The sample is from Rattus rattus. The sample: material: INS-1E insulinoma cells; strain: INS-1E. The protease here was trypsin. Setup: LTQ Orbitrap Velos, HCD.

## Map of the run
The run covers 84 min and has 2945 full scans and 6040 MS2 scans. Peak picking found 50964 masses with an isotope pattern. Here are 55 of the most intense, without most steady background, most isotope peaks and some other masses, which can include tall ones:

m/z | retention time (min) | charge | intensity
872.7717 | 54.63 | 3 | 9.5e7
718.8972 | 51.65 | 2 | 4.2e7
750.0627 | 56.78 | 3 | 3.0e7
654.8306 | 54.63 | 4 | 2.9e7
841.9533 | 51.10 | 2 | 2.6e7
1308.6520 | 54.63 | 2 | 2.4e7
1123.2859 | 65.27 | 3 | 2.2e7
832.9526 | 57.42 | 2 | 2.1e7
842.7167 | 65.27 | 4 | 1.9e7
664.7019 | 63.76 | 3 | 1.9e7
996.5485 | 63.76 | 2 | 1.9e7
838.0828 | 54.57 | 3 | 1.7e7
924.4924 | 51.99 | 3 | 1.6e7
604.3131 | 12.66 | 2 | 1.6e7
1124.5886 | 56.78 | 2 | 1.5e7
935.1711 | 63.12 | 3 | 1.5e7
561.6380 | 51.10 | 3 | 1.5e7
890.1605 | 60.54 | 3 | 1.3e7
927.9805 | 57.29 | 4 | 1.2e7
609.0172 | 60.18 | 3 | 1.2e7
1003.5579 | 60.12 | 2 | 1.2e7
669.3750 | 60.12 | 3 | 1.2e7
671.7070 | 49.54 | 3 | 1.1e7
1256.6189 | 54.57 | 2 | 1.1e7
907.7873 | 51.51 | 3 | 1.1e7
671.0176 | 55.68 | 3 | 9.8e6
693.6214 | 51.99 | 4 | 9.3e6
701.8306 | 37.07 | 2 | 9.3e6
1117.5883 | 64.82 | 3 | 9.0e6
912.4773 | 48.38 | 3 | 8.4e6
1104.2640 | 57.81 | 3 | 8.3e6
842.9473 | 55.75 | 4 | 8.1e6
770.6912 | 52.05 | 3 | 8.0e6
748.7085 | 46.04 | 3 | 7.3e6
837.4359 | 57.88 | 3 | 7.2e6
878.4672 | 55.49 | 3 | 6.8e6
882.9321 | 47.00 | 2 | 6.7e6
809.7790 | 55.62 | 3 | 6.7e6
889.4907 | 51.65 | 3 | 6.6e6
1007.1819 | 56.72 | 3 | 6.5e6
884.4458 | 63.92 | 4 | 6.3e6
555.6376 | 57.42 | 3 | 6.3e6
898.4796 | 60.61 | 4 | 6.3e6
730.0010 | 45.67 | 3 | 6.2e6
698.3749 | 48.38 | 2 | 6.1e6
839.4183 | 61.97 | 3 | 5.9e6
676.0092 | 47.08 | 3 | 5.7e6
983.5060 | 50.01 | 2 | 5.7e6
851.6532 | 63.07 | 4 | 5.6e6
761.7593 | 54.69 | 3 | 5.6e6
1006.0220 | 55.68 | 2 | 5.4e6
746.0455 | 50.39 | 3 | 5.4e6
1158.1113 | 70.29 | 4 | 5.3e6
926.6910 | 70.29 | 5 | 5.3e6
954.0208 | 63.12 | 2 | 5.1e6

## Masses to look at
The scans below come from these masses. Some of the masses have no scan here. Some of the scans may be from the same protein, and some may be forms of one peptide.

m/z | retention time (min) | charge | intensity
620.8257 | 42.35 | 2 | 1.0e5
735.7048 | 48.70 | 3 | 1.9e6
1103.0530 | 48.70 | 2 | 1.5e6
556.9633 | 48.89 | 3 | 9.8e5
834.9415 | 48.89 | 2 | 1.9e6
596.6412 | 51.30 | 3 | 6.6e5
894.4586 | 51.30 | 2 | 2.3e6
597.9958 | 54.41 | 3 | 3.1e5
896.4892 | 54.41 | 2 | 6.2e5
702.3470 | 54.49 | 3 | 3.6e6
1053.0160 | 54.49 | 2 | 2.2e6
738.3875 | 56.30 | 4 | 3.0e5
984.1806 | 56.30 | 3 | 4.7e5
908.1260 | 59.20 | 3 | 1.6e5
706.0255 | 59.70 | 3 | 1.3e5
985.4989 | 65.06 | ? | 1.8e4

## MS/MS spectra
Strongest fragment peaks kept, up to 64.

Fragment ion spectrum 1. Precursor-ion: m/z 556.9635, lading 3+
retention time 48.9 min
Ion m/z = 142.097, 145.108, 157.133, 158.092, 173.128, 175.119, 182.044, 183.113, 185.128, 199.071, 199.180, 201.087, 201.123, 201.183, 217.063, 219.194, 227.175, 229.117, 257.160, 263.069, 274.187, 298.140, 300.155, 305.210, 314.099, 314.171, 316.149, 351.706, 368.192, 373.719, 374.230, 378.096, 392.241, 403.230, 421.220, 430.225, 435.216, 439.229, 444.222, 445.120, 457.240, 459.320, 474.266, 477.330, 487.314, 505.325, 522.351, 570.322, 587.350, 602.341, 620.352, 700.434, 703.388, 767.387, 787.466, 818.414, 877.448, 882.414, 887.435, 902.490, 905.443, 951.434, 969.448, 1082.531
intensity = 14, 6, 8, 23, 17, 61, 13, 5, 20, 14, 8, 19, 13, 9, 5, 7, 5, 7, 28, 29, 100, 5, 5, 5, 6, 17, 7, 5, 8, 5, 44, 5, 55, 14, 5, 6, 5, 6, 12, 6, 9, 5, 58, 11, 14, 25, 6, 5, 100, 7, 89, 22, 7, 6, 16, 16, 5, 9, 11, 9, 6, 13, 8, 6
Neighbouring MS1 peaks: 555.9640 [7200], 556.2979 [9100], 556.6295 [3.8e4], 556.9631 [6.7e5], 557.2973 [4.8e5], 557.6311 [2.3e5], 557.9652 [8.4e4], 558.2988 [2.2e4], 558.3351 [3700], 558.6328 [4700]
Possible sequences:
  (itraq8)-SLDM(ox)DSIIAEVR: high
Marked peaks:
- int IA-CO, 157.13
- y1-NH3, 158.09
- int SI-CO, 173.13
- y1, 175.12
- int SI-H2O, 183.11
- int IA, 185.13
- int II-CO, 199.18
- int AE, 201.09
- int SI, 201.12
- int II, 227.18
- int LD, 229.12
- y2-NH3, 257.16
- int DM(ox), 263.07
- y2, 274.19
- int DSI-H2O, 298.14
- int AEV, 300.16
- whole tag, 305.21
- int IAE, 314.17
- int DSI, 316.15
- int DM(ox)D, 378.10
- b1, 392.24
- y3, 403.23
- y4-NH3, 457.24
- y4, 474.27
- a2, 477.33
- b2-H2O, 487.31
- b2, 505.33
- y5-NH3, 570.32
- y5, 587.35
- b3-H2O, 602.34
- b3, 620.35
- y6, 700.43
- b4-CH4SO, 703.39
- b4, 767.39
- y7, 787.47
- b5-CH4SO, 818.41
- b5, 882.41
- y8, 902.49
- b6-CH4SO, 905.44
- b6-H2O, 951.43
- b6, 969.45
- b7, 1082.53

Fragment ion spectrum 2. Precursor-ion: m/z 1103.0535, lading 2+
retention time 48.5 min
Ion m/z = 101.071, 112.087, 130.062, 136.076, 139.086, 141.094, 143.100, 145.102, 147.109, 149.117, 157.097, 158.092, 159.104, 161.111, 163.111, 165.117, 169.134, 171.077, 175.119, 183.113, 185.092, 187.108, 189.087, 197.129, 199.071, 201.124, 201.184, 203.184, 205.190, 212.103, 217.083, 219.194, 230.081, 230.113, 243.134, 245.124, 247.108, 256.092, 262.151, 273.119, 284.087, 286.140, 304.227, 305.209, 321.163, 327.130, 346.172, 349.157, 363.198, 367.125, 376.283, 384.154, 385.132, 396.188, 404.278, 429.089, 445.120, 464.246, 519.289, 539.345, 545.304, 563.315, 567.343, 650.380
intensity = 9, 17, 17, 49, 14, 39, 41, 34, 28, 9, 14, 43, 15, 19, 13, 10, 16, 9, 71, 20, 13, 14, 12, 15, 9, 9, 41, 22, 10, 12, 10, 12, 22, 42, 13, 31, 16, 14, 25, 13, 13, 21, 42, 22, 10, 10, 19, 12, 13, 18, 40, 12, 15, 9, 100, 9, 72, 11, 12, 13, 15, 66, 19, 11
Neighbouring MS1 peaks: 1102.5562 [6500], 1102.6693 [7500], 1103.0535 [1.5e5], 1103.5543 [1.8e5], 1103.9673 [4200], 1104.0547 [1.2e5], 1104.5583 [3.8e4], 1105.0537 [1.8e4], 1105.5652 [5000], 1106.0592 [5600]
Possible sequences:
  (itraq8)-VYM(ox)LEGDTQVADVTTSR: fairly high
Marked peaks:
- Q immonium, 101.07
- R-NH3 immonium, 112.09
- Y immonium, 136.08
- y1-NH3, 158.09
- y1, 175.12
- y2-NH3, 245.12
- y2, 262.15
- int VAD, 286.14
- whole tag, 305.21
- y3-NH3, 346.17
- y3, 363.20
- a1, 376.28
- b1, 404.28
- y4, 464.25
- a2, 539.35
- y5-H2O, 545.30
- y5, 563.32
- b2, 567.34
- b3-CH4SO, 650.38

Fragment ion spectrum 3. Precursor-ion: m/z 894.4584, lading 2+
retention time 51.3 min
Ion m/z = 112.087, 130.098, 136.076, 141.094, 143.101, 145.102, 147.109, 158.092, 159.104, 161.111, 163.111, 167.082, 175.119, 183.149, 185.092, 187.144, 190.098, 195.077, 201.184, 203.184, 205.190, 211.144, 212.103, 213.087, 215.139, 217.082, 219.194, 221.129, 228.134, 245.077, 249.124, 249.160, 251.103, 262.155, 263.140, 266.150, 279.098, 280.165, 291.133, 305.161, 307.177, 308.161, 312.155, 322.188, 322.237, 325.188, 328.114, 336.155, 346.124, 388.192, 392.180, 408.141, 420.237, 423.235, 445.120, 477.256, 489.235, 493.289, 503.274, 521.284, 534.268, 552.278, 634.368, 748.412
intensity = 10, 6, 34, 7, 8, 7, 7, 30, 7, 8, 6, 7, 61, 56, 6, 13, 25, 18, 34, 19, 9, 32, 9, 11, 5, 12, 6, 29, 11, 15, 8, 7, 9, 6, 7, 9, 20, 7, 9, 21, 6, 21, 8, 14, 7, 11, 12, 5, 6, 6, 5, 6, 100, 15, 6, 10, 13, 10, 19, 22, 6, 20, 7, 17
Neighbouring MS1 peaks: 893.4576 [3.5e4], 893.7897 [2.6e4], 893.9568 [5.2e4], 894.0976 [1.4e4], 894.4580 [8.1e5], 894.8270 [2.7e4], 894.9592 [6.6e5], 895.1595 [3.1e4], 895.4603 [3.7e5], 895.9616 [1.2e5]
Possible sequences:
  (itraq8)-DTINPLYDETFR: high
Marked peaks:
- R-NH3 immonium, 112.09
- Y immonium, 136.08
- y1-NH3, 158.09
- y1, 175.12
- y2-NH3, 305.16
- y2, 322.19
- int INP, 325.19
- int DET-H2O, 328.11
- int DET, 346.12
- int LYD, 392.18
- int YDE, 408.14
- b1, 420.24
- y3, 423.24
- int PLYD, 489.24
- a2, 493.29
- b2-H2O, 503.27
- b2, 521.28
- y4-H2O, 534.27
- y4, 552.28
- b3, 634.37
- b4, 748.41

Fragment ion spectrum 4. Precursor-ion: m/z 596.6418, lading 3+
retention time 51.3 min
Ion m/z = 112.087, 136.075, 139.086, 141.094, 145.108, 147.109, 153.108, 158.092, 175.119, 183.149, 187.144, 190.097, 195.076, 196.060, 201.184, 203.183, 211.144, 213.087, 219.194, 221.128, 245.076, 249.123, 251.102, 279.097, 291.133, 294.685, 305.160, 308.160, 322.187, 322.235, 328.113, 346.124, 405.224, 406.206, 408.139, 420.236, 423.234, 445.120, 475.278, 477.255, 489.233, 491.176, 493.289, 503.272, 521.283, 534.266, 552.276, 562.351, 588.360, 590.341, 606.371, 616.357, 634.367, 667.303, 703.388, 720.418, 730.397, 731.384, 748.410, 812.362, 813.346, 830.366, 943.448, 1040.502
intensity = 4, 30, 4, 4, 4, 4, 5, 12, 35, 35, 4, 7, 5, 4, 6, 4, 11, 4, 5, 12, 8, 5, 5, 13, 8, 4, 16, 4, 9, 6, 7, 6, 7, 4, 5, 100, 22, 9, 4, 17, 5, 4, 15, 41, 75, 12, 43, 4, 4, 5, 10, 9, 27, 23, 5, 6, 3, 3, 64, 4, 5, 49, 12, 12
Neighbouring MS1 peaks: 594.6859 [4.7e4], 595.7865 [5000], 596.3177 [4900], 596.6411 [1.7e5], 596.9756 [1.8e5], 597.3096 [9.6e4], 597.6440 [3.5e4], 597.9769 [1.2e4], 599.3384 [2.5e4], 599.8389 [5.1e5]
Same neutral mass as scan 3, at another charge and at about the same time. The peaks in common include scan 3's b1, b2, b3, b4, y1, y2, y3 and y4.
Possible sequences:
  (itraq8)-DTINPLYDETFR: high
Marked peaks:
- R-NH3 immonium, 112.09
- Y immonium, 136.08
- y1-NH3, 158.09
- y1, 175.12
- int PL-CO, 183.15
- int PL, 211.14
- int TF-CO, 221.13
- int DE, 245.08
- int TF, 249.12
- int YD-CO, 251.10
- int YD, 279.10
- y2-NH3, 305.16
- y2, 322.19
- int DET-H2O, 328.11
- int DET, 346.12
- y3-H2O, 405.22
- y3-NH3, 406.21
- int YDE, 408.14
- b1, 420.24
- y3, 423.23
- int PLYD, 489.23
- a2, 493.29
- b2-H2O, 503.27
- b2, 521.28
- y4-H2O, 534.27
- y4, 552.28
- a3, 606.37
- b3-H2O, 616.36
- b3, 634.37
- y5, 667.30
- a4, 720.42
- b4-H2O, 730.40
- b4-NH3, 731.38
- b4, 748.41
- y6-H2O, 812.36
- y6-NH3, 813.35
- y6, 830.37
- y7, 943.45
- y8, 1040.50

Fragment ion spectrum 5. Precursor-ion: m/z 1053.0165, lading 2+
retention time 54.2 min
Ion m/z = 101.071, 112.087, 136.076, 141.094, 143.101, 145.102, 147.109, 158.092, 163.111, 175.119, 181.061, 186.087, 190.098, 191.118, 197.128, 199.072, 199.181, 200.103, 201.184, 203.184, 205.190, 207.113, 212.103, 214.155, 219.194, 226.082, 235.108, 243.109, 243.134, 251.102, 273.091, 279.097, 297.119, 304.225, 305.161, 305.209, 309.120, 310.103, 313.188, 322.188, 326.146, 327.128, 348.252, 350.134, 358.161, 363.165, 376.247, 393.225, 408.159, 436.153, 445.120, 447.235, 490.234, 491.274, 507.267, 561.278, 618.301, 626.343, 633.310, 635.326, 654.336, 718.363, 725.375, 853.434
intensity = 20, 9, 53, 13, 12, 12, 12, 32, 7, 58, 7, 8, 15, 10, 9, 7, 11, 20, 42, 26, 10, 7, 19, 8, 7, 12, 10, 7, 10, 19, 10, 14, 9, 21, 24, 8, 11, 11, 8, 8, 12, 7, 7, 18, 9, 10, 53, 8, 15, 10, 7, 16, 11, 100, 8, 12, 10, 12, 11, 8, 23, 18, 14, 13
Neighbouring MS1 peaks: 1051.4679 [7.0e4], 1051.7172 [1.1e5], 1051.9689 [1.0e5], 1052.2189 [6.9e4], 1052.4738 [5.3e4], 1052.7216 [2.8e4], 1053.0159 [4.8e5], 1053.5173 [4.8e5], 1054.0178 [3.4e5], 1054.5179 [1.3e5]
Possible sequences:
  (itraq8)-ADYAQLLEDM(ox)QNAFR: high
Marked peaks:
- Q immonium, 101.07
- R-NH3 immonium, 112.09
- Y immonium, 136.08
- y1-NH3, 158.09
- y1, 175.12
- int NA, 186.09
- int AQ, 200.10
- int YA-CO, 207.11
- int YA, 235.11
- int QN, 243.11
- int LE, 243.13
- int DY-CO, 251.10
- int DY, 279.10
- y2-NH3, 305.16
- whole tag, 305.21
- int AQL, 313.19
- y2, 322.19
- a1, 348.25
- int DYA, 350.13
- int LED, 358.16
- int YAQ, 363.17
- b1, 376.25
- y3, 393.23
- y4-NH3, 490.23
- b2, 491.27
- y4, 507.27
- y5-NH3, 618.30
- a3, 626.34
- y5, 635.33
- b3, 654.34
- y6-CH4SO, 718.36
- b4, 725.38
- b5, 853.43

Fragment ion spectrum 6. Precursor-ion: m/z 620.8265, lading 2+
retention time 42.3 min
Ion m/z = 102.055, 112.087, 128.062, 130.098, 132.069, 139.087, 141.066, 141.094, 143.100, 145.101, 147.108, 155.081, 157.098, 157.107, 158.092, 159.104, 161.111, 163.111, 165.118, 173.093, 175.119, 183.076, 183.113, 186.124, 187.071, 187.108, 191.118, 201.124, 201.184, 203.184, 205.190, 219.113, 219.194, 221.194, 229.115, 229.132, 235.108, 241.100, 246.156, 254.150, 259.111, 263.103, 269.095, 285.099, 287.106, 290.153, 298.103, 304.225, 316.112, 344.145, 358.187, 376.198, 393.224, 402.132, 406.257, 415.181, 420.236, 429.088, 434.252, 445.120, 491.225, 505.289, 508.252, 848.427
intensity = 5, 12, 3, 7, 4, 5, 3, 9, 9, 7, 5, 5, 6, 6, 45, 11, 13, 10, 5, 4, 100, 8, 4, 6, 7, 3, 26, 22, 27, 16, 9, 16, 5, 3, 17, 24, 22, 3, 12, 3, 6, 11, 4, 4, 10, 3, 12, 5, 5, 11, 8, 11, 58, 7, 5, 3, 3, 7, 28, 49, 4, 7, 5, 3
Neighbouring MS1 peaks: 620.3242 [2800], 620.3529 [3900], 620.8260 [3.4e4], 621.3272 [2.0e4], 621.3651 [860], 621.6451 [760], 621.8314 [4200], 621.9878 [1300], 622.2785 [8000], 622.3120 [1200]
Possible sequences:
  (itraq8)-EADLDFAR: high
Marked peaks:
- E immonium, 102.06
- R-NH3 immonium, 112.09
- y1-H2O, 157.11
- y1-NH3, 158.09
- y1, 175.12
- y2-NH3, 229.13
- y2, 246.16
- int DLD, 344.15
- y3-NH3, 376.20
- y3, 393.22
- a1, 406.26
- int ADLD, 415.18
- b1, 434.25
- y4-NH3, 491.23
- b2, 505.29
- y4, 508.25
- b5, 848.43

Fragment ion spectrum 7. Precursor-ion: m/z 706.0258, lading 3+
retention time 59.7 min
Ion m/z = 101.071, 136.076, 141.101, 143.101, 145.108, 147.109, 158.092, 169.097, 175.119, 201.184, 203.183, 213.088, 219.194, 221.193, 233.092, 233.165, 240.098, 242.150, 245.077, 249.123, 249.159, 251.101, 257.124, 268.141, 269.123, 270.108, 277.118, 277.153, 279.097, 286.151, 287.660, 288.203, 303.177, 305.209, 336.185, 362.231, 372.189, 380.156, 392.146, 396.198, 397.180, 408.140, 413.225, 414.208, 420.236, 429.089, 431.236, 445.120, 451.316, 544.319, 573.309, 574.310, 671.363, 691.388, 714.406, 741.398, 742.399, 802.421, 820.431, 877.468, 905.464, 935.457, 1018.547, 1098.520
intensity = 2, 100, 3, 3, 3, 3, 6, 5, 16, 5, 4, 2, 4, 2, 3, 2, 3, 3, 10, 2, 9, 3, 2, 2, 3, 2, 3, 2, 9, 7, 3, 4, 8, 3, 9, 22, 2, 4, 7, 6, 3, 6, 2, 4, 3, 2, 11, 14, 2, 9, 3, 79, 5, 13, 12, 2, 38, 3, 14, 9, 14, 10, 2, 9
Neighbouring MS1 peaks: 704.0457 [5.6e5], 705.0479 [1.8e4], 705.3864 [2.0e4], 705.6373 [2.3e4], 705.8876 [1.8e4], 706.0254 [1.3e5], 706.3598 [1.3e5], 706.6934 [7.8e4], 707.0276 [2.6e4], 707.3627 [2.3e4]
Possible sequences:
  (itraq8)-GPDPAYIYDEFLQQR: high
Marked peaks:
- Q immonium, 101.07
- Y immonium, 136.08
- int PA-CO, 141.10
- y1-NH3, 158.09
- int PA, 169.10
- y1, 175.12
- int PD, 213.09
- int LQ, 242.15
- int DE, 245.08
- int EF-CO, 249.12
- int YI-CO, 249.16
- int YD-CO, 251.10
- int QQ, 257.12
- int EF, 277.12
- int YI, 277.15
- int YD, 279.10
- y2-NH3, 286.15
- y2, 303.18
- whole tag, 305.21
- b1, 362.23
- int DEF, 392.15
- int YDE, 408.14
- y3-H2O, 413.23
- y3-NH3, 414.21
- y3, 431.24
- y4, 544.32
- b3, 574.31
- b4, 671.36
- y5, 691.39
- a5, 714.41
- b5, 742.40
- y6-H2O, 802.42
- y6, 820.43
- a6, 877.47
- b6, 905.46
- y7, 935.46
- b7, 1018.55
- y8, 1098.52

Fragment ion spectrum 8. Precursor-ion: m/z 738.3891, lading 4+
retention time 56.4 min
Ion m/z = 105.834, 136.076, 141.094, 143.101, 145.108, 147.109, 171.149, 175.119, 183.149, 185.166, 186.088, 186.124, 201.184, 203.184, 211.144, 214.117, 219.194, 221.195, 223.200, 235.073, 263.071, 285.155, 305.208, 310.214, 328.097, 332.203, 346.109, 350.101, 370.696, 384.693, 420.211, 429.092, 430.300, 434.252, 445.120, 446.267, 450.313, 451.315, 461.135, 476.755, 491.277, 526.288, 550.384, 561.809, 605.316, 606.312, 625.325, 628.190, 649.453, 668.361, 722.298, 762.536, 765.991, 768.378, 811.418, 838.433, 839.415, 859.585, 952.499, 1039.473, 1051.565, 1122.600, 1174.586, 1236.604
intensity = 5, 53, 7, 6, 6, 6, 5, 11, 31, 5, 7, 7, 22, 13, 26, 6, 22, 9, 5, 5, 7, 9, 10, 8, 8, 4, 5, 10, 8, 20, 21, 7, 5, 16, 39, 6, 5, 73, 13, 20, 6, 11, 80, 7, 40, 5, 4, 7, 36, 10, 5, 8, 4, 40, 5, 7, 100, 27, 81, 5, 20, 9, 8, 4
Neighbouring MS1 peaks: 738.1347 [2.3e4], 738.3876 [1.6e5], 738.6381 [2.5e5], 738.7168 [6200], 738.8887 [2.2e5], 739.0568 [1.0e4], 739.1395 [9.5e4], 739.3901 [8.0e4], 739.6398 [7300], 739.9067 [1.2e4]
Possible sequences:
  (itraq8)-EGNYAIVANVESM(ox)DYDPLVVK(itraq8): high
Marked peaks:
- Y immonium, 136.08
- int PL-CO, 183.15
- int AN, 186.09
- int NV-CO, 186.12
- int PL, 211.14
- int NV, 214.12
- int SM(ox), 235.07
- int M(ox)D, 263.07
- int VAN, 285.16
- whole tag, 305.21
- int PLV, 310.21
- int SM(ox)D, 350.10
- y5^2, 430.30
- b1, 434.25
- y1, 451.32
- b2, 491.28
- y2, 550.38
- b3, 605.32
- b3 13C, 606.31
- y3, 649.45
- y4, 762.54
- b4, 768.38
- a5, 811.42
- b5, 839.42
- y5, 859.59
- b6, 952.50
- b7, 1051.57
- b8, 1122.60

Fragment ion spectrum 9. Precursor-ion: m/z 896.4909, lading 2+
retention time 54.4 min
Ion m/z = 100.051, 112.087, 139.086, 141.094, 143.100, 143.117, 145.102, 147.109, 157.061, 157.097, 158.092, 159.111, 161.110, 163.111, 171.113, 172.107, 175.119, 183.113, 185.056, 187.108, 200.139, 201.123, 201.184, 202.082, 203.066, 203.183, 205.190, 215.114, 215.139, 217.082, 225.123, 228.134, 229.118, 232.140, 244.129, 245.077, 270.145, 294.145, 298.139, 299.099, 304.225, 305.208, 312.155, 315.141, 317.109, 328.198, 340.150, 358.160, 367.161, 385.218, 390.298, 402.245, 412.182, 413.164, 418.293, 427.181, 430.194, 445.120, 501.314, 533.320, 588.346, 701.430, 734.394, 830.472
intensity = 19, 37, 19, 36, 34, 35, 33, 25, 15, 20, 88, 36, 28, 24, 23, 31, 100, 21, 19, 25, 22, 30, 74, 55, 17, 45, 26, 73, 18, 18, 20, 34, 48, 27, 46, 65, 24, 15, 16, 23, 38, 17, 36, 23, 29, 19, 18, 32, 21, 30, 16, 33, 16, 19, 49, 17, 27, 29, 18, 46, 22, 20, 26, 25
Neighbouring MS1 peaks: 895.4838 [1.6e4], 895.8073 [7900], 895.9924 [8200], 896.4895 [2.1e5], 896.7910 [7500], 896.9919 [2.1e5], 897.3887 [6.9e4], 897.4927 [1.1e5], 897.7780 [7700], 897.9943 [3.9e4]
Possible sequences:
  (itraq8)-IDSNLDELSVGLGR: high
Marked peaks:
- R-NH3 immonium, 112.09
- y1-NH3, 158.09
- y1, 175.12
- y2-NH3, 215.11
- int GLG, 228.13
- y2, 232.14
- int SVG, 244.13
- int DSN-H2O, 299.10
- whole tag, 305.21
- int DSN, 317.11
- y3-NH3, 328.20
- int LDE-H2O, 340.15
- int LDE, 358.16
- y4-NH3, 385.22
- a1, 390.30
- y4, 402.25
- b1, 418.29
- int DSNL, 430.19
- y5, 501.31
- b2, 533.32
- y6, 588.35
- y7, 701.43
- b4, 734.39
- y8, 830.47

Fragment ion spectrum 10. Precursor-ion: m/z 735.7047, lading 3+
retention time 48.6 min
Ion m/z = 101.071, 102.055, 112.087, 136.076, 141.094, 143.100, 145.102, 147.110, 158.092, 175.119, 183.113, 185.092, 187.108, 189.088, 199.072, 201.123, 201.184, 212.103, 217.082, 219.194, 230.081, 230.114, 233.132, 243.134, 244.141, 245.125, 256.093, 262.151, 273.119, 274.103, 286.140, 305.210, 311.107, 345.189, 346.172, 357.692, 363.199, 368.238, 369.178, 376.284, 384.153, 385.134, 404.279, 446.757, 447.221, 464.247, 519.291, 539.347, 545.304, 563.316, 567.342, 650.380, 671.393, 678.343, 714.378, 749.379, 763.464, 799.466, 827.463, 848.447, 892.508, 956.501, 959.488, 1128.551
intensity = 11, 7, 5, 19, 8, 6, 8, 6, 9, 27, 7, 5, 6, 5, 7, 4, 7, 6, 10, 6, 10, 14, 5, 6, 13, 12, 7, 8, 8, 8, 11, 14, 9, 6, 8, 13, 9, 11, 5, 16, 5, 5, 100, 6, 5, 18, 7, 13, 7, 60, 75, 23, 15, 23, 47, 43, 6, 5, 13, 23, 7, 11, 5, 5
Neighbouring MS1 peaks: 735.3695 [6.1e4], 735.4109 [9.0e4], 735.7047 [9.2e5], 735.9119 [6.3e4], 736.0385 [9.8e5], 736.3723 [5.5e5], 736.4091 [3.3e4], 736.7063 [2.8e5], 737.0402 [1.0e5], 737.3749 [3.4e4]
Same neutral mass as scan 2, at another charge and at about the same time. Recurring here: scan 2's b1, b2, y1, y2, y3, y4 and y5.
Possible sequences:
  (itraq8)-VYM(ox)LEGDTQVADVTTSR: high
Marked peaks:
- Q immonium, 101.07
- E immonium, 102.06
- R-NH3 immonium, 112.09
- Y immonium, 136.08
- y1-NH3, 158.09
- y1, 175.12
- int VT-H2O, 183.11
- int TS, 189.09
- int DT-H2O, 199.07
- int VT, 201.12
- int TQ-H2O, 212.10
- int DT, 217.08
- int TQ, 230.11
- int LE, 243.13
- y2-H2O, 244.14
- y2-NH3, 245.13
- int GDT-H2O, 256.09
- y2, 262.15
- int GDT, 274.10
- int VAD, 286.14
- whole tag, 305.21
- int YM(ox), 311.11
- y3-H2O, 345.19
- y3-NH3, 346.17
- y3, 363.20
- a1, 376.28
- b1, 404.28
- y4-NH3, 447.22
- y4, 464.25
- a2, 539.35
- y5-H2O, 545.30
- y5, 563.32
- b2, 567.34
- b3-CH4SO, 650.38
- y6, 678.34
- b3, 714.38
- y7, 749.38
- b4-CH4SO, 763.46
- a4, 799.47
- b4, 827.46
- y8, 848.45
- b5-CH4SO, 892.51
- b5, 956.50
- y9-NH3, 959.49
- b7, 1128.55

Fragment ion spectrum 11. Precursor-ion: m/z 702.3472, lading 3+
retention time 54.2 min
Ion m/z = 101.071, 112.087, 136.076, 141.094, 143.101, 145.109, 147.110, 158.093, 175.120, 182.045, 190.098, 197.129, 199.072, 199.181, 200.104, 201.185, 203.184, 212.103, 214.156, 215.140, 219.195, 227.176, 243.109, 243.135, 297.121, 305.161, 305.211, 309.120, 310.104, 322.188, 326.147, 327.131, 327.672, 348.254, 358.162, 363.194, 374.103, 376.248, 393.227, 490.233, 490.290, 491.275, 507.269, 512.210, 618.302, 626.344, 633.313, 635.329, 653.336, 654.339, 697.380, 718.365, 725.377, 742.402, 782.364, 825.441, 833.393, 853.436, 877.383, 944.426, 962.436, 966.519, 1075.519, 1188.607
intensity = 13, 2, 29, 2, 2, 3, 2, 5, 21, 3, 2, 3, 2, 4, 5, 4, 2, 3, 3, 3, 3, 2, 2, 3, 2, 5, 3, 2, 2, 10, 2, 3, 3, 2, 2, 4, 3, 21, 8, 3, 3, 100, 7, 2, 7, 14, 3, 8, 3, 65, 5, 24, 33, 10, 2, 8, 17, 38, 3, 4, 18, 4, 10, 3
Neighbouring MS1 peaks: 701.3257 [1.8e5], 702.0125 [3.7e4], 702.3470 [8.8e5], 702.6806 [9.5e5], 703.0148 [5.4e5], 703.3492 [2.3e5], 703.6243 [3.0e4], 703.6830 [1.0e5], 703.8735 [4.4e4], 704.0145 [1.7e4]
Same neutral mass as scan 5, at another charge and at about the same time. The peaks in common include scan 5's b3, b4, b5, y1, y2, y3, y4 and y5.
Possible sequences:
  (itraq8)-ADYAQLLEDM(ox)QNAFR: high
Marked peaks:
- Q immonium, 101.07
- R-NH3 immonium, 112.09
- Y immonium, 136.08
- y1-NH3, 158.09
- y1, 175.12
- int LL-CO, 199.18
- int AQ, 200.10
- int LE-CO, 215.14
- int LL, 227.18
- int QN, 243.11
- int LE, 243.14
- y2-NH3, 305.16
- whole tag, 305.21
- y2, 322.19
- a1, 348.25
- int LED, 358.16
- b1, 376.25
- y3, 393.23
- b2, 491.28
- y4, 507.27
- y5-NH3, 618.30
- a3, 626.34
- y5, 635.33
- b3, 654.34
- a4, 697.38
- y6-CH4SO, 718.37
- b4, 725.38
- y6, 782.36
- a5, 825.44
- y7-CH4SO, 833.39
- b5, 853.44
- y8-CH4SO, 962.44
- b6, 966.52
- y9-CH4SO, 1075.52
- y10-CH4SO, 1188.61

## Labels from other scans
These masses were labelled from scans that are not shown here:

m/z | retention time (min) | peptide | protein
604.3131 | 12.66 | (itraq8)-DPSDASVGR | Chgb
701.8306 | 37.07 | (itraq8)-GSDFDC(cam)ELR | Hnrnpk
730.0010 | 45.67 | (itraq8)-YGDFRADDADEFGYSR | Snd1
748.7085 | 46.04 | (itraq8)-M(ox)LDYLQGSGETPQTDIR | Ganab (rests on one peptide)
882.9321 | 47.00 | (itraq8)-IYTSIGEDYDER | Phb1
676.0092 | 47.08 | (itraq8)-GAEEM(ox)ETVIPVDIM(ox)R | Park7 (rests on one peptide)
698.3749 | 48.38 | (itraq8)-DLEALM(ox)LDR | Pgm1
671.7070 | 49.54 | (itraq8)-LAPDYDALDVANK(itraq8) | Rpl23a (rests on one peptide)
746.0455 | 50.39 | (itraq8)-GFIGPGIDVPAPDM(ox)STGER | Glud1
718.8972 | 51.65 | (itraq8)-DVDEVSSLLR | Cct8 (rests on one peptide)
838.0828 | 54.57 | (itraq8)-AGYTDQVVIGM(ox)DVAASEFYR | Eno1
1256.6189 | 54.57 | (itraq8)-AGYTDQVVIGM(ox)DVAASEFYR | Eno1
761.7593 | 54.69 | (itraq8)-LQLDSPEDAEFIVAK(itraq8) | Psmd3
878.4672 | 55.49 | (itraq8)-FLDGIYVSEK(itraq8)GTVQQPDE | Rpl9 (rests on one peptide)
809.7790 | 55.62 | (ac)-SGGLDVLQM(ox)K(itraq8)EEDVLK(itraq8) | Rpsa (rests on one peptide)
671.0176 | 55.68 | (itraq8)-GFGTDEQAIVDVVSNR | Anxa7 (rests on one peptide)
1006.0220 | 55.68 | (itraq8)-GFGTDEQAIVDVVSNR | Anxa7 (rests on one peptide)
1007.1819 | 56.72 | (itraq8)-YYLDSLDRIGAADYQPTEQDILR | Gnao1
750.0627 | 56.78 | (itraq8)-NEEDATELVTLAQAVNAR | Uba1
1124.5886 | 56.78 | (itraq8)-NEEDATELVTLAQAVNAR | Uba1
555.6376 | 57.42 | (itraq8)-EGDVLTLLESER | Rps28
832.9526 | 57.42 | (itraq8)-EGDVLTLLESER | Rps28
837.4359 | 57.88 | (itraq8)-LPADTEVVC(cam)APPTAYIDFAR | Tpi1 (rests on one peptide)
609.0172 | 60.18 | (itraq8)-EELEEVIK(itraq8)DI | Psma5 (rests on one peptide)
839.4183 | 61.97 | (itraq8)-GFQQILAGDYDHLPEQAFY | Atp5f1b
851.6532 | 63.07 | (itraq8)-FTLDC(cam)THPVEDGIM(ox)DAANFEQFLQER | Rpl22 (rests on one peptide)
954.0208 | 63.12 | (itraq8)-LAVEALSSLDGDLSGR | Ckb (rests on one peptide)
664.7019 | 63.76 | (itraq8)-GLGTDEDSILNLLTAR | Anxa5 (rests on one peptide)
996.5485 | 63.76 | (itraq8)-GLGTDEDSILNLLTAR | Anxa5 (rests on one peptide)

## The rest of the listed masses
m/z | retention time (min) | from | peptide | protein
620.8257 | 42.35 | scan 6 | (itraq8)-EADLDFAR | Exoc4
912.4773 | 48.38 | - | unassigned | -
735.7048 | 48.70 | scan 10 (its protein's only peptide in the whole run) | (itraq8)-VYM(ox)LEGDTQVADVTTSR | Fasn (rests on one peptide)
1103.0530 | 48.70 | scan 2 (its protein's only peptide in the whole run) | (itraq8)-VYM(ox)LEGDTQVADVTTSR | Fasn (rests on one peptide)
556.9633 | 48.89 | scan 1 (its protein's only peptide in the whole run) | (itraq8)-SLDM(ox)DSIIAEVR | Krt8 (or a close relative) (rests on one peptide)
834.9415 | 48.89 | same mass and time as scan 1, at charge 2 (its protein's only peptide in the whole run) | (itraq8)-SLDM(ox)DSIIAEVR | Krt8 (or a close relative) (rests on one peptide)
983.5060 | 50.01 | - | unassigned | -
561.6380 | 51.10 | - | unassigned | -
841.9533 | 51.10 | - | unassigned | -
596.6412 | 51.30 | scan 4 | (itraq8)-DTINPLYDETFR | Sytl4
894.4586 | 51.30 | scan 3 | (itraq8)-DTINPLYDETFR | Sytl4
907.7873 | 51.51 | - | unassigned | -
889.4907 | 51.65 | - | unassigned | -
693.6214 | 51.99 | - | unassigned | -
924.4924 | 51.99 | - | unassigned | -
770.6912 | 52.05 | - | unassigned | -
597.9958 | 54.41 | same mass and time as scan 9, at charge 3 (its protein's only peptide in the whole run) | (itraq8)-IDSNLDELSVGLGR | Snap29 (rests on one peptide)
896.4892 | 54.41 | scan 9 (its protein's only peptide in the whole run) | (itraq8)-IDSNLDELSVGLGR | Snap29 (rests on one peptide)
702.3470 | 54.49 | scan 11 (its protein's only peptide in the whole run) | (itraq8)-ADYAQLLEDM(ox)QNAFR | Atp6v1a (rests on one peptide)
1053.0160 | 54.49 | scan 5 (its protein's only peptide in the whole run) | (itraq8)-ADYAQLLEDM(ox)QNAFR | Atp6v1a (rests on one peptide)
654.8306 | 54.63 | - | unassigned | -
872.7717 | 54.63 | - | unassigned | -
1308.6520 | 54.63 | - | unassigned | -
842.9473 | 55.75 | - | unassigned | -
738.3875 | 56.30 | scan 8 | (itraq8)-EGNYAIVANVESM(ox)DYDPLVVK(itraq8) | Exoc4
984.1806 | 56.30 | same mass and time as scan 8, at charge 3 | (itraq8)-EGNYAIVANVESM(ox)DYDPLVVK(itraq8) | Exoc4
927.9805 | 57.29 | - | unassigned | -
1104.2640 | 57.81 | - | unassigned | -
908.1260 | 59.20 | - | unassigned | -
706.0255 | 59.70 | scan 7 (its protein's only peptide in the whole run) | (itraq8)-GPDPAYIYDEFLQQR | Gse1 (rests on one peptide)
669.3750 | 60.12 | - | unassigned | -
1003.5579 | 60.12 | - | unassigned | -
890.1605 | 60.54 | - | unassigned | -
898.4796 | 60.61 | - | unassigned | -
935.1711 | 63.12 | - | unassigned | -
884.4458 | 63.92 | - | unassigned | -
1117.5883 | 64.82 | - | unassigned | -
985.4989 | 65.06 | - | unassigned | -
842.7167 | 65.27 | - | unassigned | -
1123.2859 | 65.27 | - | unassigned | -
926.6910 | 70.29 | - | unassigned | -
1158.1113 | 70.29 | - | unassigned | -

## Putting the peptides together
- Scans 6 and 8: 2 peptides of Exocyst complex component 4 (Exoc4, Q62824, Rattus norvegicus). These scans cover residues 797-817 and 890-897 of its 975 residues.